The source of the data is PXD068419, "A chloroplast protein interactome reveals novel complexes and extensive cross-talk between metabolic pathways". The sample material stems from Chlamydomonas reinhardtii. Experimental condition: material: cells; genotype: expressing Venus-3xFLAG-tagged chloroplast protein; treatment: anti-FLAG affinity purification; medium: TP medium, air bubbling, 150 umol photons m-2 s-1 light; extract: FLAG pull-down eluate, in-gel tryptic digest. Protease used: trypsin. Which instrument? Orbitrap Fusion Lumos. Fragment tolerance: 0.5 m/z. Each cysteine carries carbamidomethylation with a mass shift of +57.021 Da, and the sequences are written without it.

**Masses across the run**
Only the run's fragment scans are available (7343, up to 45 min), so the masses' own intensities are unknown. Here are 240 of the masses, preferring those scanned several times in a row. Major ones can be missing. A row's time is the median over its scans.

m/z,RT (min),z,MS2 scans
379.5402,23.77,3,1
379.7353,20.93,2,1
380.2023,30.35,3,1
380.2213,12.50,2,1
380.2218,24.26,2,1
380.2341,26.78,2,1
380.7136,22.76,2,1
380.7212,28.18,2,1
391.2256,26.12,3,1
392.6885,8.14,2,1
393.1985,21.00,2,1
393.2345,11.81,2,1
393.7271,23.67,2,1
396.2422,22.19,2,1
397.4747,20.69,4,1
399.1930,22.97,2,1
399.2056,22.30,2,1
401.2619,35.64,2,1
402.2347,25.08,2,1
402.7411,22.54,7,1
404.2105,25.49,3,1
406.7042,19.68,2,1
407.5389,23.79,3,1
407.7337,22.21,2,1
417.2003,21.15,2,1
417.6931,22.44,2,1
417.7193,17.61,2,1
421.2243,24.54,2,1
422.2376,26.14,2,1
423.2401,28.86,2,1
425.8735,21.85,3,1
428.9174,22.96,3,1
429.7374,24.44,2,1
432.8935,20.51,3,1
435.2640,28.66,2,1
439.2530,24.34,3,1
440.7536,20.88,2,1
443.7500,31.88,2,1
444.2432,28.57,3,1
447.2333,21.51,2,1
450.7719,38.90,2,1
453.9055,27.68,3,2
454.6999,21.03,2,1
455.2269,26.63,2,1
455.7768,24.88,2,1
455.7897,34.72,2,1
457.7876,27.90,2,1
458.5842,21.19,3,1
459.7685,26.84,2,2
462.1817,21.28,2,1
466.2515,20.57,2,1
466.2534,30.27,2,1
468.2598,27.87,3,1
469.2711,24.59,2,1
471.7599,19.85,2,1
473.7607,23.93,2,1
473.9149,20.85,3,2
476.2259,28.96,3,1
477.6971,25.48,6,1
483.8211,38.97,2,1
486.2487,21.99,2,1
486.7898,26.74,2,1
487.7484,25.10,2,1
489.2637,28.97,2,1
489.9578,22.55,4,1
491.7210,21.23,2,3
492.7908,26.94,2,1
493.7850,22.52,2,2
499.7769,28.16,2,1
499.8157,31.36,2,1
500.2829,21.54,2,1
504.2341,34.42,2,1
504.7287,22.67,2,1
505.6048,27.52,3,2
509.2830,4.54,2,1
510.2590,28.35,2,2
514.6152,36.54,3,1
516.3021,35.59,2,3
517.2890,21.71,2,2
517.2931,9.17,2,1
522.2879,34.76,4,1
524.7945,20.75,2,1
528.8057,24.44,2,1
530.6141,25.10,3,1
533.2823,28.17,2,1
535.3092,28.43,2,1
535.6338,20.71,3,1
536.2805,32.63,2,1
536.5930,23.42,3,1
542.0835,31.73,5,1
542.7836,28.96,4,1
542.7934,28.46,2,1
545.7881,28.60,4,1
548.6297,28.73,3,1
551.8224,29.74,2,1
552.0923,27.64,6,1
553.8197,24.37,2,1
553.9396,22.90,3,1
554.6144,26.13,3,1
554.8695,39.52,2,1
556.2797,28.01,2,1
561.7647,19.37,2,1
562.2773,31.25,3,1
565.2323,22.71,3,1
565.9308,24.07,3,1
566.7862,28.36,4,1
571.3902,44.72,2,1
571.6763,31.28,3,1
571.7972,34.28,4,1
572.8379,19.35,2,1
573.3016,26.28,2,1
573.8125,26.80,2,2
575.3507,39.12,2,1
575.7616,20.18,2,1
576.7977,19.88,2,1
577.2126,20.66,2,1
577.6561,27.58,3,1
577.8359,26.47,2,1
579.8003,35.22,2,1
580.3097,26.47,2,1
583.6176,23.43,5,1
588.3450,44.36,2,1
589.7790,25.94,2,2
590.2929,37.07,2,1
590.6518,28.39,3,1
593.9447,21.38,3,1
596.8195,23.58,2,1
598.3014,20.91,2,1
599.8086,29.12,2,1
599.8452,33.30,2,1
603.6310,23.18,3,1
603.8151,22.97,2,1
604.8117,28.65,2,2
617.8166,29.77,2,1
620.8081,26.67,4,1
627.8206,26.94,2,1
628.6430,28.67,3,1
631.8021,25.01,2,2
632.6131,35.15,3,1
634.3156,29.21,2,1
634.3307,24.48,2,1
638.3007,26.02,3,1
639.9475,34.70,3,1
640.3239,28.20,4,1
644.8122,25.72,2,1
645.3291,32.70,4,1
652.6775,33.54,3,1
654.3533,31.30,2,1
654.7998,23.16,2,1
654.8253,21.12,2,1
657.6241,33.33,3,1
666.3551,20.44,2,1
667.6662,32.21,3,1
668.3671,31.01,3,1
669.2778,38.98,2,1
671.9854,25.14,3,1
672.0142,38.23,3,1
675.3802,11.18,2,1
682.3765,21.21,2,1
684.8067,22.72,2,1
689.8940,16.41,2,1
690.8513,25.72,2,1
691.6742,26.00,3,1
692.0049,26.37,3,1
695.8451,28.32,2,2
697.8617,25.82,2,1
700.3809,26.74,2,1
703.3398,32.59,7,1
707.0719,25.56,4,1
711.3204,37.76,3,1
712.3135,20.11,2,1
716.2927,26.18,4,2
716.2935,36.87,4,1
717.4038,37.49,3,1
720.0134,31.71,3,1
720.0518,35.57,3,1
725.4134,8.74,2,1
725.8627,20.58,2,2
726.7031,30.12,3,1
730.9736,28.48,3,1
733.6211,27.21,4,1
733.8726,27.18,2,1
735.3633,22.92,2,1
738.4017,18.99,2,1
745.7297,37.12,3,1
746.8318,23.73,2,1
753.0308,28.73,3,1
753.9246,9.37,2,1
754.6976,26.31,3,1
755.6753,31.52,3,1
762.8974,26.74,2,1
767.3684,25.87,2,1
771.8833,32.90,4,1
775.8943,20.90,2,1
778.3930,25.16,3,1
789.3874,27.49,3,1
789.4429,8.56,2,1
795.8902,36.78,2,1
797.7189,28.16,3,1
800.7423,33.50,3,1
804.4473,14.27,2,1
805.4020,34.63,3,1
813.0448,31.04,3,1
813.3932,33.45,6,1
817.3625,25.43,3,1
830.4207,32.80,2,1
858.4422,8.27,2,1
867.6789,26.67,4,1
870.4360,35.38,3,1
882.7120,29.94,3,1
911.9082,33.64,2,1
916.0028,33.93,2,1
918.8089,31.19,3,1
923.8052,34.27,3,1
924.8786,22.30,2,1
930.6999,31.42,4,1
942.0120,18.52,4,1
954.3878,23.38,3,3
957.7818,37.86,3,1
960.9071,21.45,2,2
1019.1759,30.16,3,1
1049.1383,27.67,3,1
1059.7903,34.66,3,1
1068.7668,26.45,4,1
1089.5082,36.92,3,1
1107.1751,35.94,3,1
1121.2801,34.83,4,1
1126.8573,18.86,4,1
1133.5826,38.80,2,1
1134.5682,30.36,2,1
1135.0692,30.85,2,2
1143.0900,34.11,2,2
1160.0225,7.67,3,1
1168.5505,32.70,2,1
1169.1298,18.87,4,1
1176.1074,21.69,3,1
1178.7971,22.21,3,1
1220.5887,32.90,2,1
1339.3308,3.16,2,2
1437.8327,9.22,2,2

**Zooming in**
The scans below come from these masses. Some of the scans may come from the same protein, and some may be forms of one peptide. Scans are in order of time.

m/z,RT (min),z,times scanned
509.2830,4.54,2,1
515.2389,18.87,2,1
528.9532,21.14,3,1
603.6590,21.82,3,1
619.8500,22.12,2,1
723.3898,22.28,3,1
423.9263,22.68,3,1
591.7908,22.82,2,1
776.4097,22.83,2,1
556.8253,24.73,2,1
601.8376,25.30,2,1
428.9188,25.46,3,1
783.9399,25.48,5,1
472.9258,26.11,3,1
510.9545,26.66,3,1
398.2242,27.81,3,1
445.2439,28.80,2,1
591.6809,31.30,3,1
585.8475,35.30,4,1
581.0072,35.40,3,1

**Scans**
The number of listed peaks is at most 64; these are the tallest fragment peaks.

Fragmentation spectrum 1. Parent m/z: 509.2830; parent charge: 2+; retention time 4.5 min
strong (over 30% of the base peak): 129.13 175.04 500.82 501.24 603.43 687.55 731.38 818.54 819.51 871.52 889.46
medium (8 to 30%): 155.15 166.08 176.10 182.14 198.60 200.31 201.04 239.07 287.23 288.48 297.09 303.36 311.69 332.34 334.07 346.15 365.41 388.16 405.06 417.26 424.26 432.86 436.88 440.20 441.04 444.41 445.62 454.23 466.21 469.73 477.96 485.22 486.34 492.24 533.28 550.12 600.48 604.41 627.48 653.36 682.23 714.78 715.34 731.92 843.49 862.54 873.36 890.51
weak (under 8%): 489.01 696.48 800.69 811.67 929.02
Annotation:
y1 +R: 175.04
y2 +K: 303.36
y3 +H: 440.20
y4 +Y: 603.43
y5 +Q: 731.38
y6 +S: 818.54
y7 +A: 889.46
b2 +KA: 200.31
b3 +S: 287.23
b6 +QYH: 715.34
b7 +K: 843.49
b2-H2O: 182.14
precursor-NH3 2+: 501.24
y3 13C: 441.04
y4 13C: 604.41
y6 13C: 819.51
y7 13C: 890.51
Match: KASQYHKR
How sure: near certain, 99%

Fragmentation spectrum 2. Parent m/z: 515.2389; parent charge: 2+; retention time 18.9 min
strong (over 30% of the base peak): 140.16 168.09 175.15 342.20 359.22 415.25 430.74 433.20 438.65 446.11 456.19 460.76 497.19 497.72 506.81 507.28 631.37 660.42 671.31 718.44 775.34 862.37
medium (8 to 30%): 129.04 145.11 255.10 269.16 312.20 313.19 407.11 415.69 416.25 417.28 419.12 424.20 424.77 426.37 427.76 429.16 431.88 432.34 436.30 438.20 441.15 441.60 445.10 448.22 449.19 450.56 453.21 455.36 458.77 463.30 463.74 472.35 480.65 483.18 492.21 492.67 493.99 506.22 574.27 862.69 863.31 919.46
Annotation: no assignments
Match: no reliable match

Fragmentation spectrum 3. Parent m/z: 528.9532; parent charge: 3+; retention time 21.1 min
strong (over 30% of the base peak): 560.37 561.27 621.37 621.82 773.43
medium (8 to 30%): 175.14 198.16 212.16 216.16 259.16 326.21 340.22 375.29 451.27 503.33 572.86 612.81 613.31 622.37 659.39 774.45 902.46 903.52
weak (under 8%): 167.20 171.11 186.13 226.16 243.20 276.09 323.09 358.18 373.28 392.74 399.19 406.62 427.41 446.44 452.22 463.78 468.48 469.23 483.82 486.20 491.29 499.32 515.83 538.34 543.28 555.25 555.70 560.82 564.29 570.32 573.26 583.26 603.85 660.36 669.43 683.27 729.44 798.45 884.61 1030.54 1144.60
Annotation:
y1 +R: 175.14
y3 +VT: 375.29
y4 +Q: 503.33
y5 +G: 560.37
y6 +V: 659.39
y7 +N: 773.43
y8 +E: 902.46
y9 +K: 1030.54
y9 2+: 515.83
y10 +N: 1144.60
y10 2+: 572.86
y11 2+ +P: 621.37
b3 +GAS: 216.16
b6 +KPN: 555.25
b7 +K: 683.27
b9 2+ +EN: 463.78
y2-NH3: 259.16
y5-NH3: 543.28
b3-H2O: 198.16
b4-H2O: 326.21
b5-H2O 2+: 212.16
b6-NH3: 538.34
y11-NH3 2+ or y11-H2O 2+: 612.81
y6 13C: 660.36
y8 13C: 903.52
Match: GASKPNKENVGQVTR
How sure: near certain, 99%

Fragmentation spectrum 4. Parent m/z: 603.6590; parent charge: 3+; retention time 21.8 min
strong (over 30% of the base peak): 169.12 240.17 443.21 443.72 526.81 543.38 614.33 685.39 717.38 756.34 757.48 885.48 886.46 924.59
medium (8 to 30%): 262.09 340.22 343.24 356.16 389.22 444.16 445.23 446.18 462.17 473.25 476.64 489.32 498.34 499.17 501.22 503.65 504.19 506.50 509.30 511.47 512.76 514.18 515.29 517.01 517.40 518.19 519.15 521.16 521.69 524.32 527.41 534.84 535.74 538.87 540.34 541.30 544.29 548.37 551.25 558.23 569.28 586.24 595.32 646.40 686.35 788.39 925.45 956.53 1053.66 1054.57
Annotation:
y4: 389.22
y5 +G: 446.18
y6 +A: 517.40
y7 +E: 646.40
y8 +A: 717.38
y9 +A: 788.39
y10 +P: 885.48
y10 2+: 443.21
y11 +A: 956.53
y12 +P: 1053.66
y12 2+: 527.41
b7: 543.38
b8 +A: 614.33
b9 +A: 685.39
b9 2+: 343.24
b10 +A: 756.34
b12 +PA: 924.59
b13 2+ +P: 511.47
b7 13C: 544.29
b9 13C: 686.35
b10 13C: 757.48
y10 13C: 886.46
b12 13C: 925.45
Match: KSGGAAAAAAPAPAAEAGGKGK
How sure: near certain, 99%

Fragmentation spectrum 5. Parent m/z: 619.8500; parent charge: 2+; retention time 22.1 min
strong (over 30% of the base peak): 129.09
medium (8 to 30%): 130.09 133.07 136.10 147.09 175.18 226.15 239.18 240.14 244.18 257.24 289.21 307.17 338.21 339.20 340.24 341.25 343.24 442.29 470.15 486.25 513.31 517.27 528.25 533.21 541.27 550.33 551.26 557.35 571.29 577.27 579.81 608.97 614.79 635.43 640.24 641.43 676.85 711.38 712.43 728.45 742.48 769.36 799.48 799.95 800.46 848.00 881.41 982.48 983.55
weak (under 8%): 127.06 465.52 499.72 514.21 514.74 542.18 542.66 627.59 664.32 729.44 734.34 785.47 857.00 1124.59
Annotation:
y1 +K: 147.09
y2 +C: 307.17
y3 +Y: 470.15
y4 +A: 541.27
y5 +V: 640.24
y6 +A: 711.38
y8 +AV: 881.41
y9 +T: 982.48
b2 +KK: 257.24
b5 +TAV: 528.25
b8 +AVA: 769.36
y1-H2O: 129.09
y2-H2O: 289.21
b2-H2O: 239.18
b3-NH3: 341.25
imm(Y): 136.10
y4 13C: 542.18
y6 13C: 712.43
y9 13C: 983.55
Match: KKTAVAVAYCK
How sure: near certain, 99%

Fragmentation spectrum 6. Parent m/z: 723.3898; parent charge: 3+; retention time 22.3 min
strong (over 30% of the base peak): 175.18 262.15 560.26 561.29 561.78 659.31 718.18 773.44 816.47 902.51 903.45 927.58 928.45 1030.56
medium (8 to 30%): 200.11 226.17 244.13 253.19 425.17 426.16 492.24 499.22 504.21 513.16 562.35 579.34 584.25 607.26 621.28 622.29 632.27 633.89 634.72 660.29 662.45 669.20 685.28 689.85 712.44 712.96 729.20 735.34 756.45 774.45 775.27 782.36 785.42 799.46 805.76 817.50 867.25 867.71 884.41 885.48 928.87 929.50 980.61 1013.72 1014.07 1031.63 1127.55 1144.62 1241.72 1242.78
Relative to scan 3, this peptide measures about 583.31 Da heavier. The peaks in common include that scan's y1, y5, y6, y7, y8, y9, y10 and y11 2+. Shifted by that mass: that scan's b3 to 799.46 (b9 here).
Annotation:
y1 +R: 175.18
y5: 560.26
y6 +V: 659.31
y7 +N: 773.44
y8 +E: 902.51
y9 +K: 1030.56
y10 +N: 1144.62
y11 +P: 1241.72
y11 2+: 621.28
y12 2+ +K: 685.28
y13 2+ +S: 729.20
y19 2+: 1013.72
b3 +AAG: 200.11
b6 +IDR: 584.25
b8 +GA: 712.44
b9 +S: 799.46
b10 +K: 927.58
b13 2+ +PNK: 633.89
y7-NH3: 756.45
b9-NH3: 782.36
y6 13C: 660.29
y7 13C: 774.45
y8 13C: 903.45
b10 13C: 928.45
y9 13C: 1031.63
y11 13C: 1242.78
Match: AAGIDRGASKPNKENVGQVTR
How sure: near certain, 99%

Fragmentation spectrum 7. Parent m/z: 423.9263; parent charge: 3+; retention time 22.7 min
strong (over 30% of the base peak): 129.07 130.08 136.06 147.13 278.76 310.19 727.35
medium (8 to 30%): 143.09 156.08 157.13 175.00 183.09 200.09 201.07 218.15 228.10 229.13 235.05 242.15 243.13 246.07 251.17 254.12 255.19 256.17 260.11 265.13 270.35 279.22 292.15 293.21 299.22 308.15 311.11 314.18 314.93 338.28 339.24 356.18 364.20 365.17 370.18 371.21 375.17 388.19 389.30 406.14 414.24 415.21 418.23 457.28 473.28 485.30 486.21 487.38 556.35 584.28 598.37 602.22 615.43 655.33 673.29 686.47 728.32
Annotation:
y1 +K: 147.13
y3 +QI: 388.19
y4 +V: 487.38
y5 +Q: 615.43
y5 2+: 308.15
y6 +A: 686.47
b2 2+ +RK: 143.09
b3 +E: 414.24
b4 +A: 485.30
b5 +V: 584.28
b6 +A: 655.33
y1-NH3: 130.08
y2-H2O: 242.15
y3-NH3: 371.21
y1-H2O or a1: 129.07
b4 2+ or y2-NH3: 243.13
b4 13C: 486.21
Match: RKEAVAQVQIK
How sure: near certain, 99%

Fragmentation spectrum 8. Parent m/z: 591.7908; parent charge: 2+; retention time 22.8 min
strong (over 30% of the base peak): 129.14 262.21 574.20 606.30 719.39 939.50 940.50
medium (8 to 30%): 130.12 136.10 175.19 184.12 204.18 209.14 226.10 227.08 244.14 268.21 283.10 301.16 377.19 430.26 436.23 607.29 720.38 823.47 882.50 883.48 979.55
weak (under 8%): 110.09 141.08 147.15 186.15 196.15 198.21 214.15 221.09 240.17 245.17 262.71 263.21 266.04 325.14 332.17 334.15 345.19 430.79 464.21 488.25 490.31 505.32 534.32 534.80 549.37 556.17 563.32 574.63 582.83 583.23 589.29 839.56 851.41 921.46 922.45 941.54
Annotation:
y1 +R: 175.19
y2 +S: 262.21
y3 +D: 377.19
y4 +Q: 505.32
y5 +T: 606.30
y6 +L: 719.39
y7 +Y: 882.50
y8 +G: 939.50
y9 2+ +K: 534.32
b2 +DK: 244.14
b3 +G: 301.16
b4 +Y: 464.21
y4-NH3: 488.25
y5-NH3: 589.29
y8-NH3: 922.45
b2-H2O: 226.10
b3-H2O: 283.10
a4: 436.23
a5: 549.37
precursor-H2O 2+: 582.83
imm(Y): 136.10
y5 13C: 607.29
y6 13C: 720.38
y7 13C: 883.48
y8 13C: 940.50
Match: DKGYLTQDSR
How sure: near certain, 99%

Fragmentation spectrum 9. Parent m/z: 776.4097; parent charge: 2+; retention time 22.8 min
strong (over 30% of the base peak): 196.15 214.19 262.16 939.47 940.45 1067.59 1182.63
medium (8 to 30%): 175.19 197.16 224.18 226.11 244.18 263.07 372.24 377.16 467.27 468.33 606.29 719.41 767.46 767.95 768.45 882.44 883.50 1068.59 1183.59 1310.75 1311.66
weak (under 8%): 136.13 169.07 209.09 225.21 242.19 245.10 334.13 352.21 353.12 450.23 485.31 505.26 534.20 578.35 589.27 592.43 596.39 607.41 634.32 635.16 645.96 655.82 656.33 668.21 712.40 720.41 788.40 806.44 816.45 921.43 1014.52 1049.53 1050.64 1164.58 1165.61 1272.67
Relative to scan 8, the neutral mass is about 369.24 Da heavier. The peaks in common include scan 8's y1, y2, y3, y4, y5, y6, y7 and y8.
Annotation:
y1 +R: 175.19
y2 +S: 262.16
y3 +D: 377.16
y4 +Q: 505.26
y5 +T: 606.29
y6 +L: 719.41
y7 +Y: 882.44
y8 +G: 939.47
y9 +K: 1067.59
y10 +D: 1182.63
y11 +K: 1310.75
y11 2+: 655.82
y12 2+ +L: 712.40
b2 +QL: 242.19
b4 +KD: 485.31
y2-H2O: 244.18
y5-NH3: 589.27
y8-H2O: 921.43
y9-H2O: 1049.53
y9-NH3: 1050.64
y10-H2O: 1164.58
y10-NH3: 1165.61
b2-H2O: 224.18
b3-H2O: 352.21
b4-H2O: 467.27
b4-NH3: 468.33
b5-NH3: 596.39
b7-NH3: 816.45
b11-H2O: 1272.67
a2: 214.19
precursor-H2O 2+: 767.46
imm(Y): 136.13
y5 13C: 607.41
y6 13C: 720.41
y7 13C: 883.50
y8 13C: 940.45
y9 13C: 1068.59
y10 13C: 1183.59
y11 13C: 1311.66
Match: QLKDKGYLTQDSR
How sure: near certain, 99%

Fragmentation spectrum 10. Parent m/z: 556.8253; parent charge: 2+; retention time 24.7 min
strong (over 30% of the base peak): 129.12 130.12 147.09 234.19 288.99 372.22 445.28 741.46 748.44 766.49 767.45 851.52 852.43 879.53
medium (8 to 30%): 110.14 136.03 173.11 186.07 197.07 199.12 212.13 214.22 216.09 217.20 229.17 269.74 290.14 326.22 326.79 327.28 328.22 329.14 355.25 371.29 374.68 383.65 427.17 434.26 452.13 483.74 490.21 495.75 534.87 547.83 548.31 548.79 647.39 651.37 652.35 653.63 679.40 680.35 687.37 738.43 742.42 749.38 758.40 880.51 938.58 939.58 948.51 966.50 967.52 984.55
Annotation:
y1 +K: 147.09
y2 +S: 234.19
y4 +SL: 434.26
y7 +PPL: 741.46
y7 2+: 371.29
b2 +TN: 216.09
b3 +R: 372.22
b6 +PPL: 679.40
b7 +S: 766.49
b8 +L: 879.53
b9 +S: 966.50
y1-H2O: 129.12
b2-NH3: 199.12
b3-NH3: 355.25
b7-H2O: 748.44
b9-H2O: 948.51
a6: 651.37
a7: 738.43
a9: 938.58
precursor-H2O 2+: 547.83
b6 13C: 680.35
y7 13C: 742.42
b7 13C: 767.45
b9 13C: 967.52
Match: TNRPPLSLSK
How sure: near certain, 99%

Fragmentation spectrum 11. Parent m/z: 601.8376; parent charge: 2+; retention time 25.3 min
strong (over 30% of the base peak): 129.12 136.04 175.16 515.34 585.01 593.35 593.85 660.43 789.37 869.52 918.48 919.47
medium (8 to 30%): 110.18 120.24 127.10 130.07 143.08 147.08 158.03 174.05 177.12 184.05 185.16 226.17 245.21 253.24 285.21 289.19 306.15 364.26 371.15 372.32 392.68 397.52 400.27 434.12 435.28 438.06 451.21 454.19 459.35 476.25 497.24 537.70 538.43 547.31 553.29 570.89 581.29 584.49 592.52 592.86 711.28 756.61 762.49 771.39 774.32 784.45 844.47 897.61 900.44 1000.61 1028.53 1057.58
Annotation:
y1 +R: 175.16
y2 +M: 306.15
y4 +GL: 476.25
y5 +A: 547.31
y6 +L: 660.43
y7 +E: 789.37
y8 +E: 918.48
b2 +KR: 285.21
b7: 784.45
b8 +L: 897.61
b9 +M: 1028.53
y2-NH3: 289.19
y7-H2O: 771.39
y8-H2O: 900.44
y9-NH3: 1057.58
a9: 1000.61
precursor-H2O 2+: 592.86
Match: KREELAGLMR
How sure: near certain, 99%

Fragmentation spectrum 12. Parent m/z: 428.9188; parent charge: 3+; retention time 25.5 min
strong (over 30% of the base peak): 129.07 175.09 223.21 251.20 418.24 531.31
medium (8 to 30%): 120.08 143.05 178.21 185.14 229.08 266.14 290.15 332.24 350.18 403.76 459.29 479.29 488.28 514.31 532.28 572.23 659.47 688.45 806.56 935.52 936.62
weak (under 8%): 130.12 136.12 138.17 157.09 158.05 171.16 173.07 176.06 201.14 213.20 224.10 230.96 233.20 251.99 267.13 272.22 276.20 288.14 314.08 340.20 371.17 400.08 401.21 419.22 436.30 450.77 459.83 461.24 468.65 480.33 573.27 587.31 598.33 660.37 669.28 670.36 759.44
Annotation:
y1 +R: 175.09
y2 +D: 290.15
y3 +K: 418.24
y4 +L: 531.31
y4 2+: 266.14
y5 +K: 659.47
y6 +F: 806.56
y6 2+: 403.76
y7 +E: 935.52
b2 +HL: 251.20
b3 +V: 350.18
b4 +E: 479.29
y1-H2O: 157.09
y1-NH3: 158.05
y2-H2O: 272.22
y3-NH3: 401.21
y4-NH3: 514.31
y7-H2O 2+: 459.29
b2-H2O: 233.20
b3-H2O: 332.24
b4-H2O: 461.24
a2: 223.21
imm(F): 120.08
y3 13C: 419.22
b4 13C: 480.33
y4 13C: 532.28
y5 13C: 660.37
y7 13C: 936.62
Match: HLVEFKLKDR
How sure: near certain, 99%

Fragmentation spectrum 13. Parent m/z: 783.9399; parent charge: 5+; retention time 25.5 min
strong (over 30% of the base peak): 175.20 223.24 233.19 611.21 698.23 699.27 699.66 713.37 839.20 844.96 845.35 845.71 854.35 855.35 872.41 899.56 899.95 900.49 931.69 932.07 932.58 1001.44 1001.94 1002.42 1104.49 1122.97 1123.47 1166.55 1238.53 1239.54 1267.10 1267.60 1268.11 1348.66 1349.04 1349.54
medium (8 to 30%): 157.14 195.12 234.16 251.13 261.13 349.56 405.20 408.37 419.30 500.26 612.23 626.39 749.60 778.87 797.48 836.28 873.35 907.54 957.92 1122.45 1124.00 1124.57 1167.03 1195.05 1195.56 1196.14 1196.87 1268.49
Annotation:
y1 +R: 175.20
y6: 626.39
y7 +S: 713.37
y9 +GH: 907.54
y13: 1267.60
y20 2+: 1001.94
y22 2+ +GW: 1123.47
y25 2+ +SGS: 1238.53
y26 2+ +G: 1267.10
y26 3+: 845.35
y27 2+ +Y: 1349.04
y27 3+: 899.56
y28 3+ +P: 932.07
b2 +HG: 195.12
b7: 611.21
b8 +S: 698.23
b8 2+: 349.56
b10 +SS: 872.41
b12 +YS: 1122.45
b18 2+: 836.28
b10-H2O: 854.35
b7 13C: 612.23
b10-H2O 13C: 855.35
b10 13C: 873.35
Match: HGSGSGQSSSYSPYGSGSGWSSSRGPYESGSGHSSGLGHR at M+1
How sure: very likely, 90%

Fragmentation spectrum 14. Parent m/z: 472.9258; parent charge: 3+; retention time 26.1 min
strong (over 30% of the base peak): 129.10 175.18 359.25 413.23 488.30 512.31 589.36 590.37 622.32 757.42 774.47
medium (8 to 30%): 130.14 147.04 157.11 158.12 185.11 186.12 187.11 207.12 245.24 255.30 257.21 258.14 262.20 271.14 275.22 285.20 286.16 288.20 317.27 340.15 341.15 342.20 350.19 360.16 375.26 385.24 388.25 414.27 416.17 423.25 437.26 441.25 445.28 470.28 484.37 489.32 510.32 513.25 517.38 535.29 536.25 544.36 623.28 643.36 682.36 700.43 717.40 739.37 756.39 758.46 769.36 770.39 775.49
Annotation:
y1 +R: 175.18
y2 +I: 288.20
y3 +A: 359.25
y4 +E: 488.30
y5 +T: 589.36
y6 +Q: 717.40
y7 +G: 774.47
b3 +VKG: 285.20
b6 +GGL: 512.31
b7 +M: 643.36
b8 +G: 700.43
b13 2+: 622.32
y1-H2O: 157.11
y2-NH3: 271.14
y4-H2O: 470.28
b8-H2O: 682.36
a6: 484.37
y3 13C: 360.16
b6 13C: 513.25
y5 13C: 590.37
y7 13C: 775.49
Match: VKGGGLMGQTEAIR
How sure: near certain, 99%

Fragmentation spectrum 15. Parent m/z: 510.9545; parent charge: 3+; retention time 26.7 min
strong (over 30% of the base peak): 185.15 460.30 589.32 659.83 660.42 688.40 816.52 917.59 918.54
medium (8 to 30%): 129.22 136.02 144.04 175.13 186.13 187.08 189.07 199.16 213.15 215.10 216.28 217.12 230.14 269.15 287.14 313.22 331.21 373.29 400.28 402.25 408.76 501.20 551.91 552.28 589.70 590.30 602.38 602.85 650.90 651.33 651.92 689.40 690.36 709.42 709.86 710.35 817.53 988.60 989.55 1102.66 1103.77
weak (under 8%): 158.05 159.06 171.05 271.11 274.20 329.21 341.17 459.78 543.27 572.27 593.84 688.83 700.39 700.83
Annotation:
y1 +R: 175.13
y2 +V: 274.20
y3 +V: 373.29
y4 +S: 460.30
y5 +E: 589.32
y6 +V: 688.40
y7 +K: 816.52
y7 2+: 408.76
y8 +T: 917.59
y9 +A: 988.60
y10 +N: 1102.66
y10 2+: 552.28
y11 2+ +T: 602.38
y11 3+: 402.25
y12 2+ +D: 659.83
y13 2+ +V: 709.42
b2 +LV: 213.15
b5 +DTN: 543.27
y1-NH3: 158.05
y5-NH3: 572.27
y12-H2O 2+: 650.90
y13-H2O 2+: 700.39
a2: 185.15
y7 13C: 817.53
y8 13C: 918.54
y9 13C: 989.55
Match: LVDTNATKVESVVR
How sure: near certain, 99%

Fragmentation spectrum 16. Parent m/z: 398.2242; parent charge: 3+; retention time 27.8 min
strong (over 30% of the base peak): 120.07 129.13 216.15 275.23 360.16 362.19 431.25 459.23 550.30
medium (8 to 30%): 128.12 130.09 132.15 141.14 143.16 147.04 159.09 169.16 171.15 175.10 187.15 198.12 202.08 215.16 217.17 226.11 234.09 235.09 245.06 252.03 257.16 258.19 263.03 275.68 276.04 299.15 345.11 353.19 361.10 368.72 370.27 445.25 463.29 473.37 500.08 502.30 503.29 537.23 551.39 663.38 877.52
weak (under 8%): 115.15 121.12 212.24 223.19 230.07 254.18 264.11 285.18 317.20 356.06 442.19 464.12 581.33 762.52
Annotation:
y1 +K: 147.04
y2 +K: 275.23
y3 +S: 362.19
y4 +T: 463.29
y5 +S: 550.30
y5 2+: 275.68
y6 +L: 663.38
y7 +V: 762.52
y8 +D: 877.52
b2 +AP: 169.16
b4 +FD: 431.25
y1-H2O: 129.13
y2-NH3: 258.19
y4-H2O: 445.25
a2: 141.14
imm(F): 120.07
y4 13C: 464.12
y5 13C: 551.39
Match: APFDVLSTSKK
How sure: near certain, 99%

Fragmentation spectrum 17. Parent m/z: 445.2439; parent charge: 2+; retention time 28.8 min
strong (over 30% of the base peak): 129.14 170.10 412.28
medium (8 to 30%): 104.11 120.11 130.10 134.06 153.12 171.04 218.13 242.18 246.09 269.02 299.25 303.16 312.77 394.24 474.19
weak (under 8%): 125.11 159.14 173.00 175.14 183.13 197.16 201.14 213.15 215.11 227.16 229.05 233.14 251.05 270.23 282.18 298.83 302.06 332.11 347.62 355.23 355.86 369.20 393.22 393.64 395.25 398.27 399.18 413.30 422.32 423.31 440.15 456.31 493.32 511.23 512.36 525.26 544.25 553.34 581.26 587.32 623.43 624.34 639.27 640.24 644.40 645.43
Annotation:
y1 +D: 134.06
y2 +V: 233.14
y4 +KI: 474.19
y5 +I: 587.32
y6 +G: 644.40
b2 +NM: 246.09
b3 +G: 303.16
b5 +IK: 544.25
y2-H2O: 215.11
y4-H2O: 456.31
b2-NH3: 229.05
b4-H2O: 398.27
b6-H2O: 639.27
a2: 218.13
imm(M): 104.11
y6 13C: 645.43
Match: NMGIKIVD
How sure: very likely, 90%

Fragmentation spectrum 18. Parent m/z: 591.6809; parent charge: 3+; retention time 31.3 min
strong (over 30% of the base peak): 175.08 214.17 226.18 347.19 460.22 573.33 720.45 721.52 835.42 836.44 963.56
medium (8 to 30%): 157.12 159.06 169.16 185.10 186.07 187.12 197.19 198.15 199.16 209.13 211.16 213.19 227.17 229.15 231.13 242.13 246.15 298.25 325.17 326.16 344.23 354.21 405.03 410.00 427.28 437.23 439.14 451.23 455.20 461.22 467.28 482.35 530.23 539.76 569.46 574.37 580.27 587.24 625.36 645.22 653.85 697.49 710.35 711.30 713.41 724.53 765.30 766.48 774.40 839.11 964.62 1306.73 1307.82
Annotation:
y1 +R: 175.08
y2 +A: 246.15
y3 +T: 347.19
y4 +L: 460.22
y5 +L: 573.33
y6 +F: 720.45
y7 +D: 835.42
y8 +K: 963.56
y8 2+: 482.35
y11 +TEI: 1306.73
y11 2+: 653.85
y12 2+ +I: 710.35
y13 2+ +Q: 774.40
b2 +PK: 226.18
b3 +Q: 354.21
b4 +I: 467.28
b6 +TE: 697.49
y1-H2O: 157.12
y2-NH3: 229.15
b2-NH3: 209.13
a3: 326.16
y4 13C: 461.22
y5 13C: 574.37
y6 13C: 721.52
y7 13C: 836.44
y8 13C: 964.62
y11 13C: 1307.82
Match: PKQITEIKDFLLTAR
How sure: near certain, 99%

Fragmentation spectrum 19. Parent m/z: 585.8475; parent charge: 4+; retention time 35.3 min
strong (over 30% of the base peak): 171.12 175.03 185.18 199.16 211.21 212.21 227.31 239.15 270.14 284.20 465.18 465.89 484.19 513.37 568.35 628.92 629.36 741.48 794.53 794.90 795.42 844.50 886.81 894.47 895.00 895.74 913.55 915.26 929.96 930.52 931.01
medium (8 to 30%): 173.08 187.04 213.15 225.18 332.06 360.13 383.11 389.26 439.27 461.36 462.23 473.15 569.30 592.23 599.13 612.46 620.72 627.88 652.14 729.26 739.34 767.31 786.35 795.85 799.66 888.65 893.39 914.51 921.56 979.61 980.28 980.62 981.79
Annotation:
y1 +R: 175.03
y4 +PKL: 513.37
y5 +V: 612.46
y6 +E: 741.48
y7 +F: 888.65
y10 2+ +VRL: 628.92
y13 2+ +TDD: 794.53
y15 2+ +TV: 895.00
y16 2+ +A: 930.52
y17 2+ +V: 979.61
b2 +VA: 171.12
b3 +V: 270.14
b12 2+: 592.23
Match: VAVIVATVTDDVRLFEVPKLR
How sure: near certain, 99%

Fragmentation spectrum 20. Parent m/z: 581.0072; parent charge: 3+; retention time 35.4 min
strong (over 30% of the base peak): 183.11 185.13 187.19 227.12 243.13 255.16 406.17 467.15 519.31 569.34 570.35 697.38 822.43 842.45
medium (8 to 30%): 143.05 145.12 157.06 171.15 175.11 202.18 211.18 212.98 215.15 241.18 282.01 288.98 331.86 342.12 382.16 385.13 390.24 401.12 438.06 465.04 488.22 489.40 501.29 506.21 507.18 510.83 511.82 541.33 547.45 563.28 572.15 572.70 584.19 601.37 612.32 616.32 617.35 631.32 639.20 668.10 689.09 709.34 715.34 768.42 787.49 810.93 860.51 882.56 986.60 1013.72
Annotation:
y1 +R: 175.11
y5: 569.34
y6 +K: 697.38
y7 +A: 768.42
y9 2+ +ML: 507.18
y10 2+ +L: 563.28
y14 2+: 822.43
b2 +PL: 211.18
b5 +YEL: 616.32
b7 +LM: 860.51
y1-H2O: 157.06
a2: 183.11
y3 or y7 2+: 385.13
y5 13C: 570.35
Match: PLYELLMLAKPSLPR
How sure: near certain, 99%

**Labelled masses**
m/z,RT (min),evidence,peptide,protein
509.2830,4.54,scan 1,KASQYHKR,rps9
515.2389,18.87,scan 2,not assigned,-
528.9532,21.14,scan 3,GASKPNKENVGQVTR,Large ribosomal subunit protein uL11c (A8ICE4)
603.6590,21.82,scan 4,KSGGAAAAAAPAPAAEAGGKGK,Uncharacterized protein (A8HVK4)
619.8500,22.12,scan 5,KKTAVAVAYCK,Small ribosomal subunit protein uS9c (A8HSU7)
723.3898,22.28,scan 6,AAGIDRGASKPNKENVGQVTR,Large ribosomal subunit protein uL11c (A8ICE4)
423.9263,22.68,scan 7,RKEAVAQVQIK,rps9
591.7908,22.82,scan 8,DKGYLTQDSR,rps9
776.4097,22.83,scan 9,QLKDKGYLTQDSR,rps9
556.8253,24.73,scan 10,TNRPPLSLSK,Large ribosomal subunit protein uL15/eL18 domain-containing protein (A8IKZ2)
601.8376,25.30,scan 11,KREELAGLMR,60S ribosomal protein L36 (A8JHU2)
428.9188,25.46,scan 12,HLVEFKLKDR,Large ribosomal subunit protein uL3c (A8JE35)
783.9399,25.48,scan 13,HGSGSGQSSSYSPYGSGSGWSSSRGPYESGSGHSSGLGHR at M+1,"HRNR of Homo sapiens, a contaminant"
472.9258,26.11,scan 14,VKGGGLMGQTEAIR,rps9
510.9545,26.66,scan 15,LVDTNATKVESVVR,Large ribosomal subunit protein uL11c (A8ICE4)
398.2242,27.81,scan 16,APFDVLSTSKK,rps9
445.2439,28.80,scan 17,NMGIKIVD,Large ribosomal subunit protein uL11c (A8ICE4)
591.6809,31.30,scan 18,PKQITEIKDFLLTAR,60S ribosomal protein L38 (Q8GUQ9)
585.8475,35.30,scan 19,VAVIVATVTDDVRLFEVPKLR,Large ribosomal subunit protein uL15/eL18 domain-containing protein (A8IKZ2)
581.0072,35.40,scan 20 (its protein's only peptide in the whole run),PLYELLMLAKPSLPR,Uncharacterized protein (A8JGX6) (rests on one peptide)

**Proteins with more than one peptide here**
- Scans 1, 7, 8, 9, 14 and 16: 6 peptides of Small ribosomal subunit protein uS9c (rps9, O20029). These scans cover residues 11-21, 50-60, 98-111, 158-170 and 184-191 of its 191 residues.
- Scans 3, 6, 15 and 17: 4 peptides of Large ribosomal subunit protein uL11c (CHLRE_10g423650v5, A8ICE4). These scans cover residues 117-137, 148-161 and 169-176 of its 176 residues.
- Scans 10 and 19: 2 peptides of Large ribosomal subunit protein uL15/eL18 domain-containing protein (CHLRE_12g512600v5, A8IKZ2). These scans cover residues 57-66 and 78-98 of its 187 residues.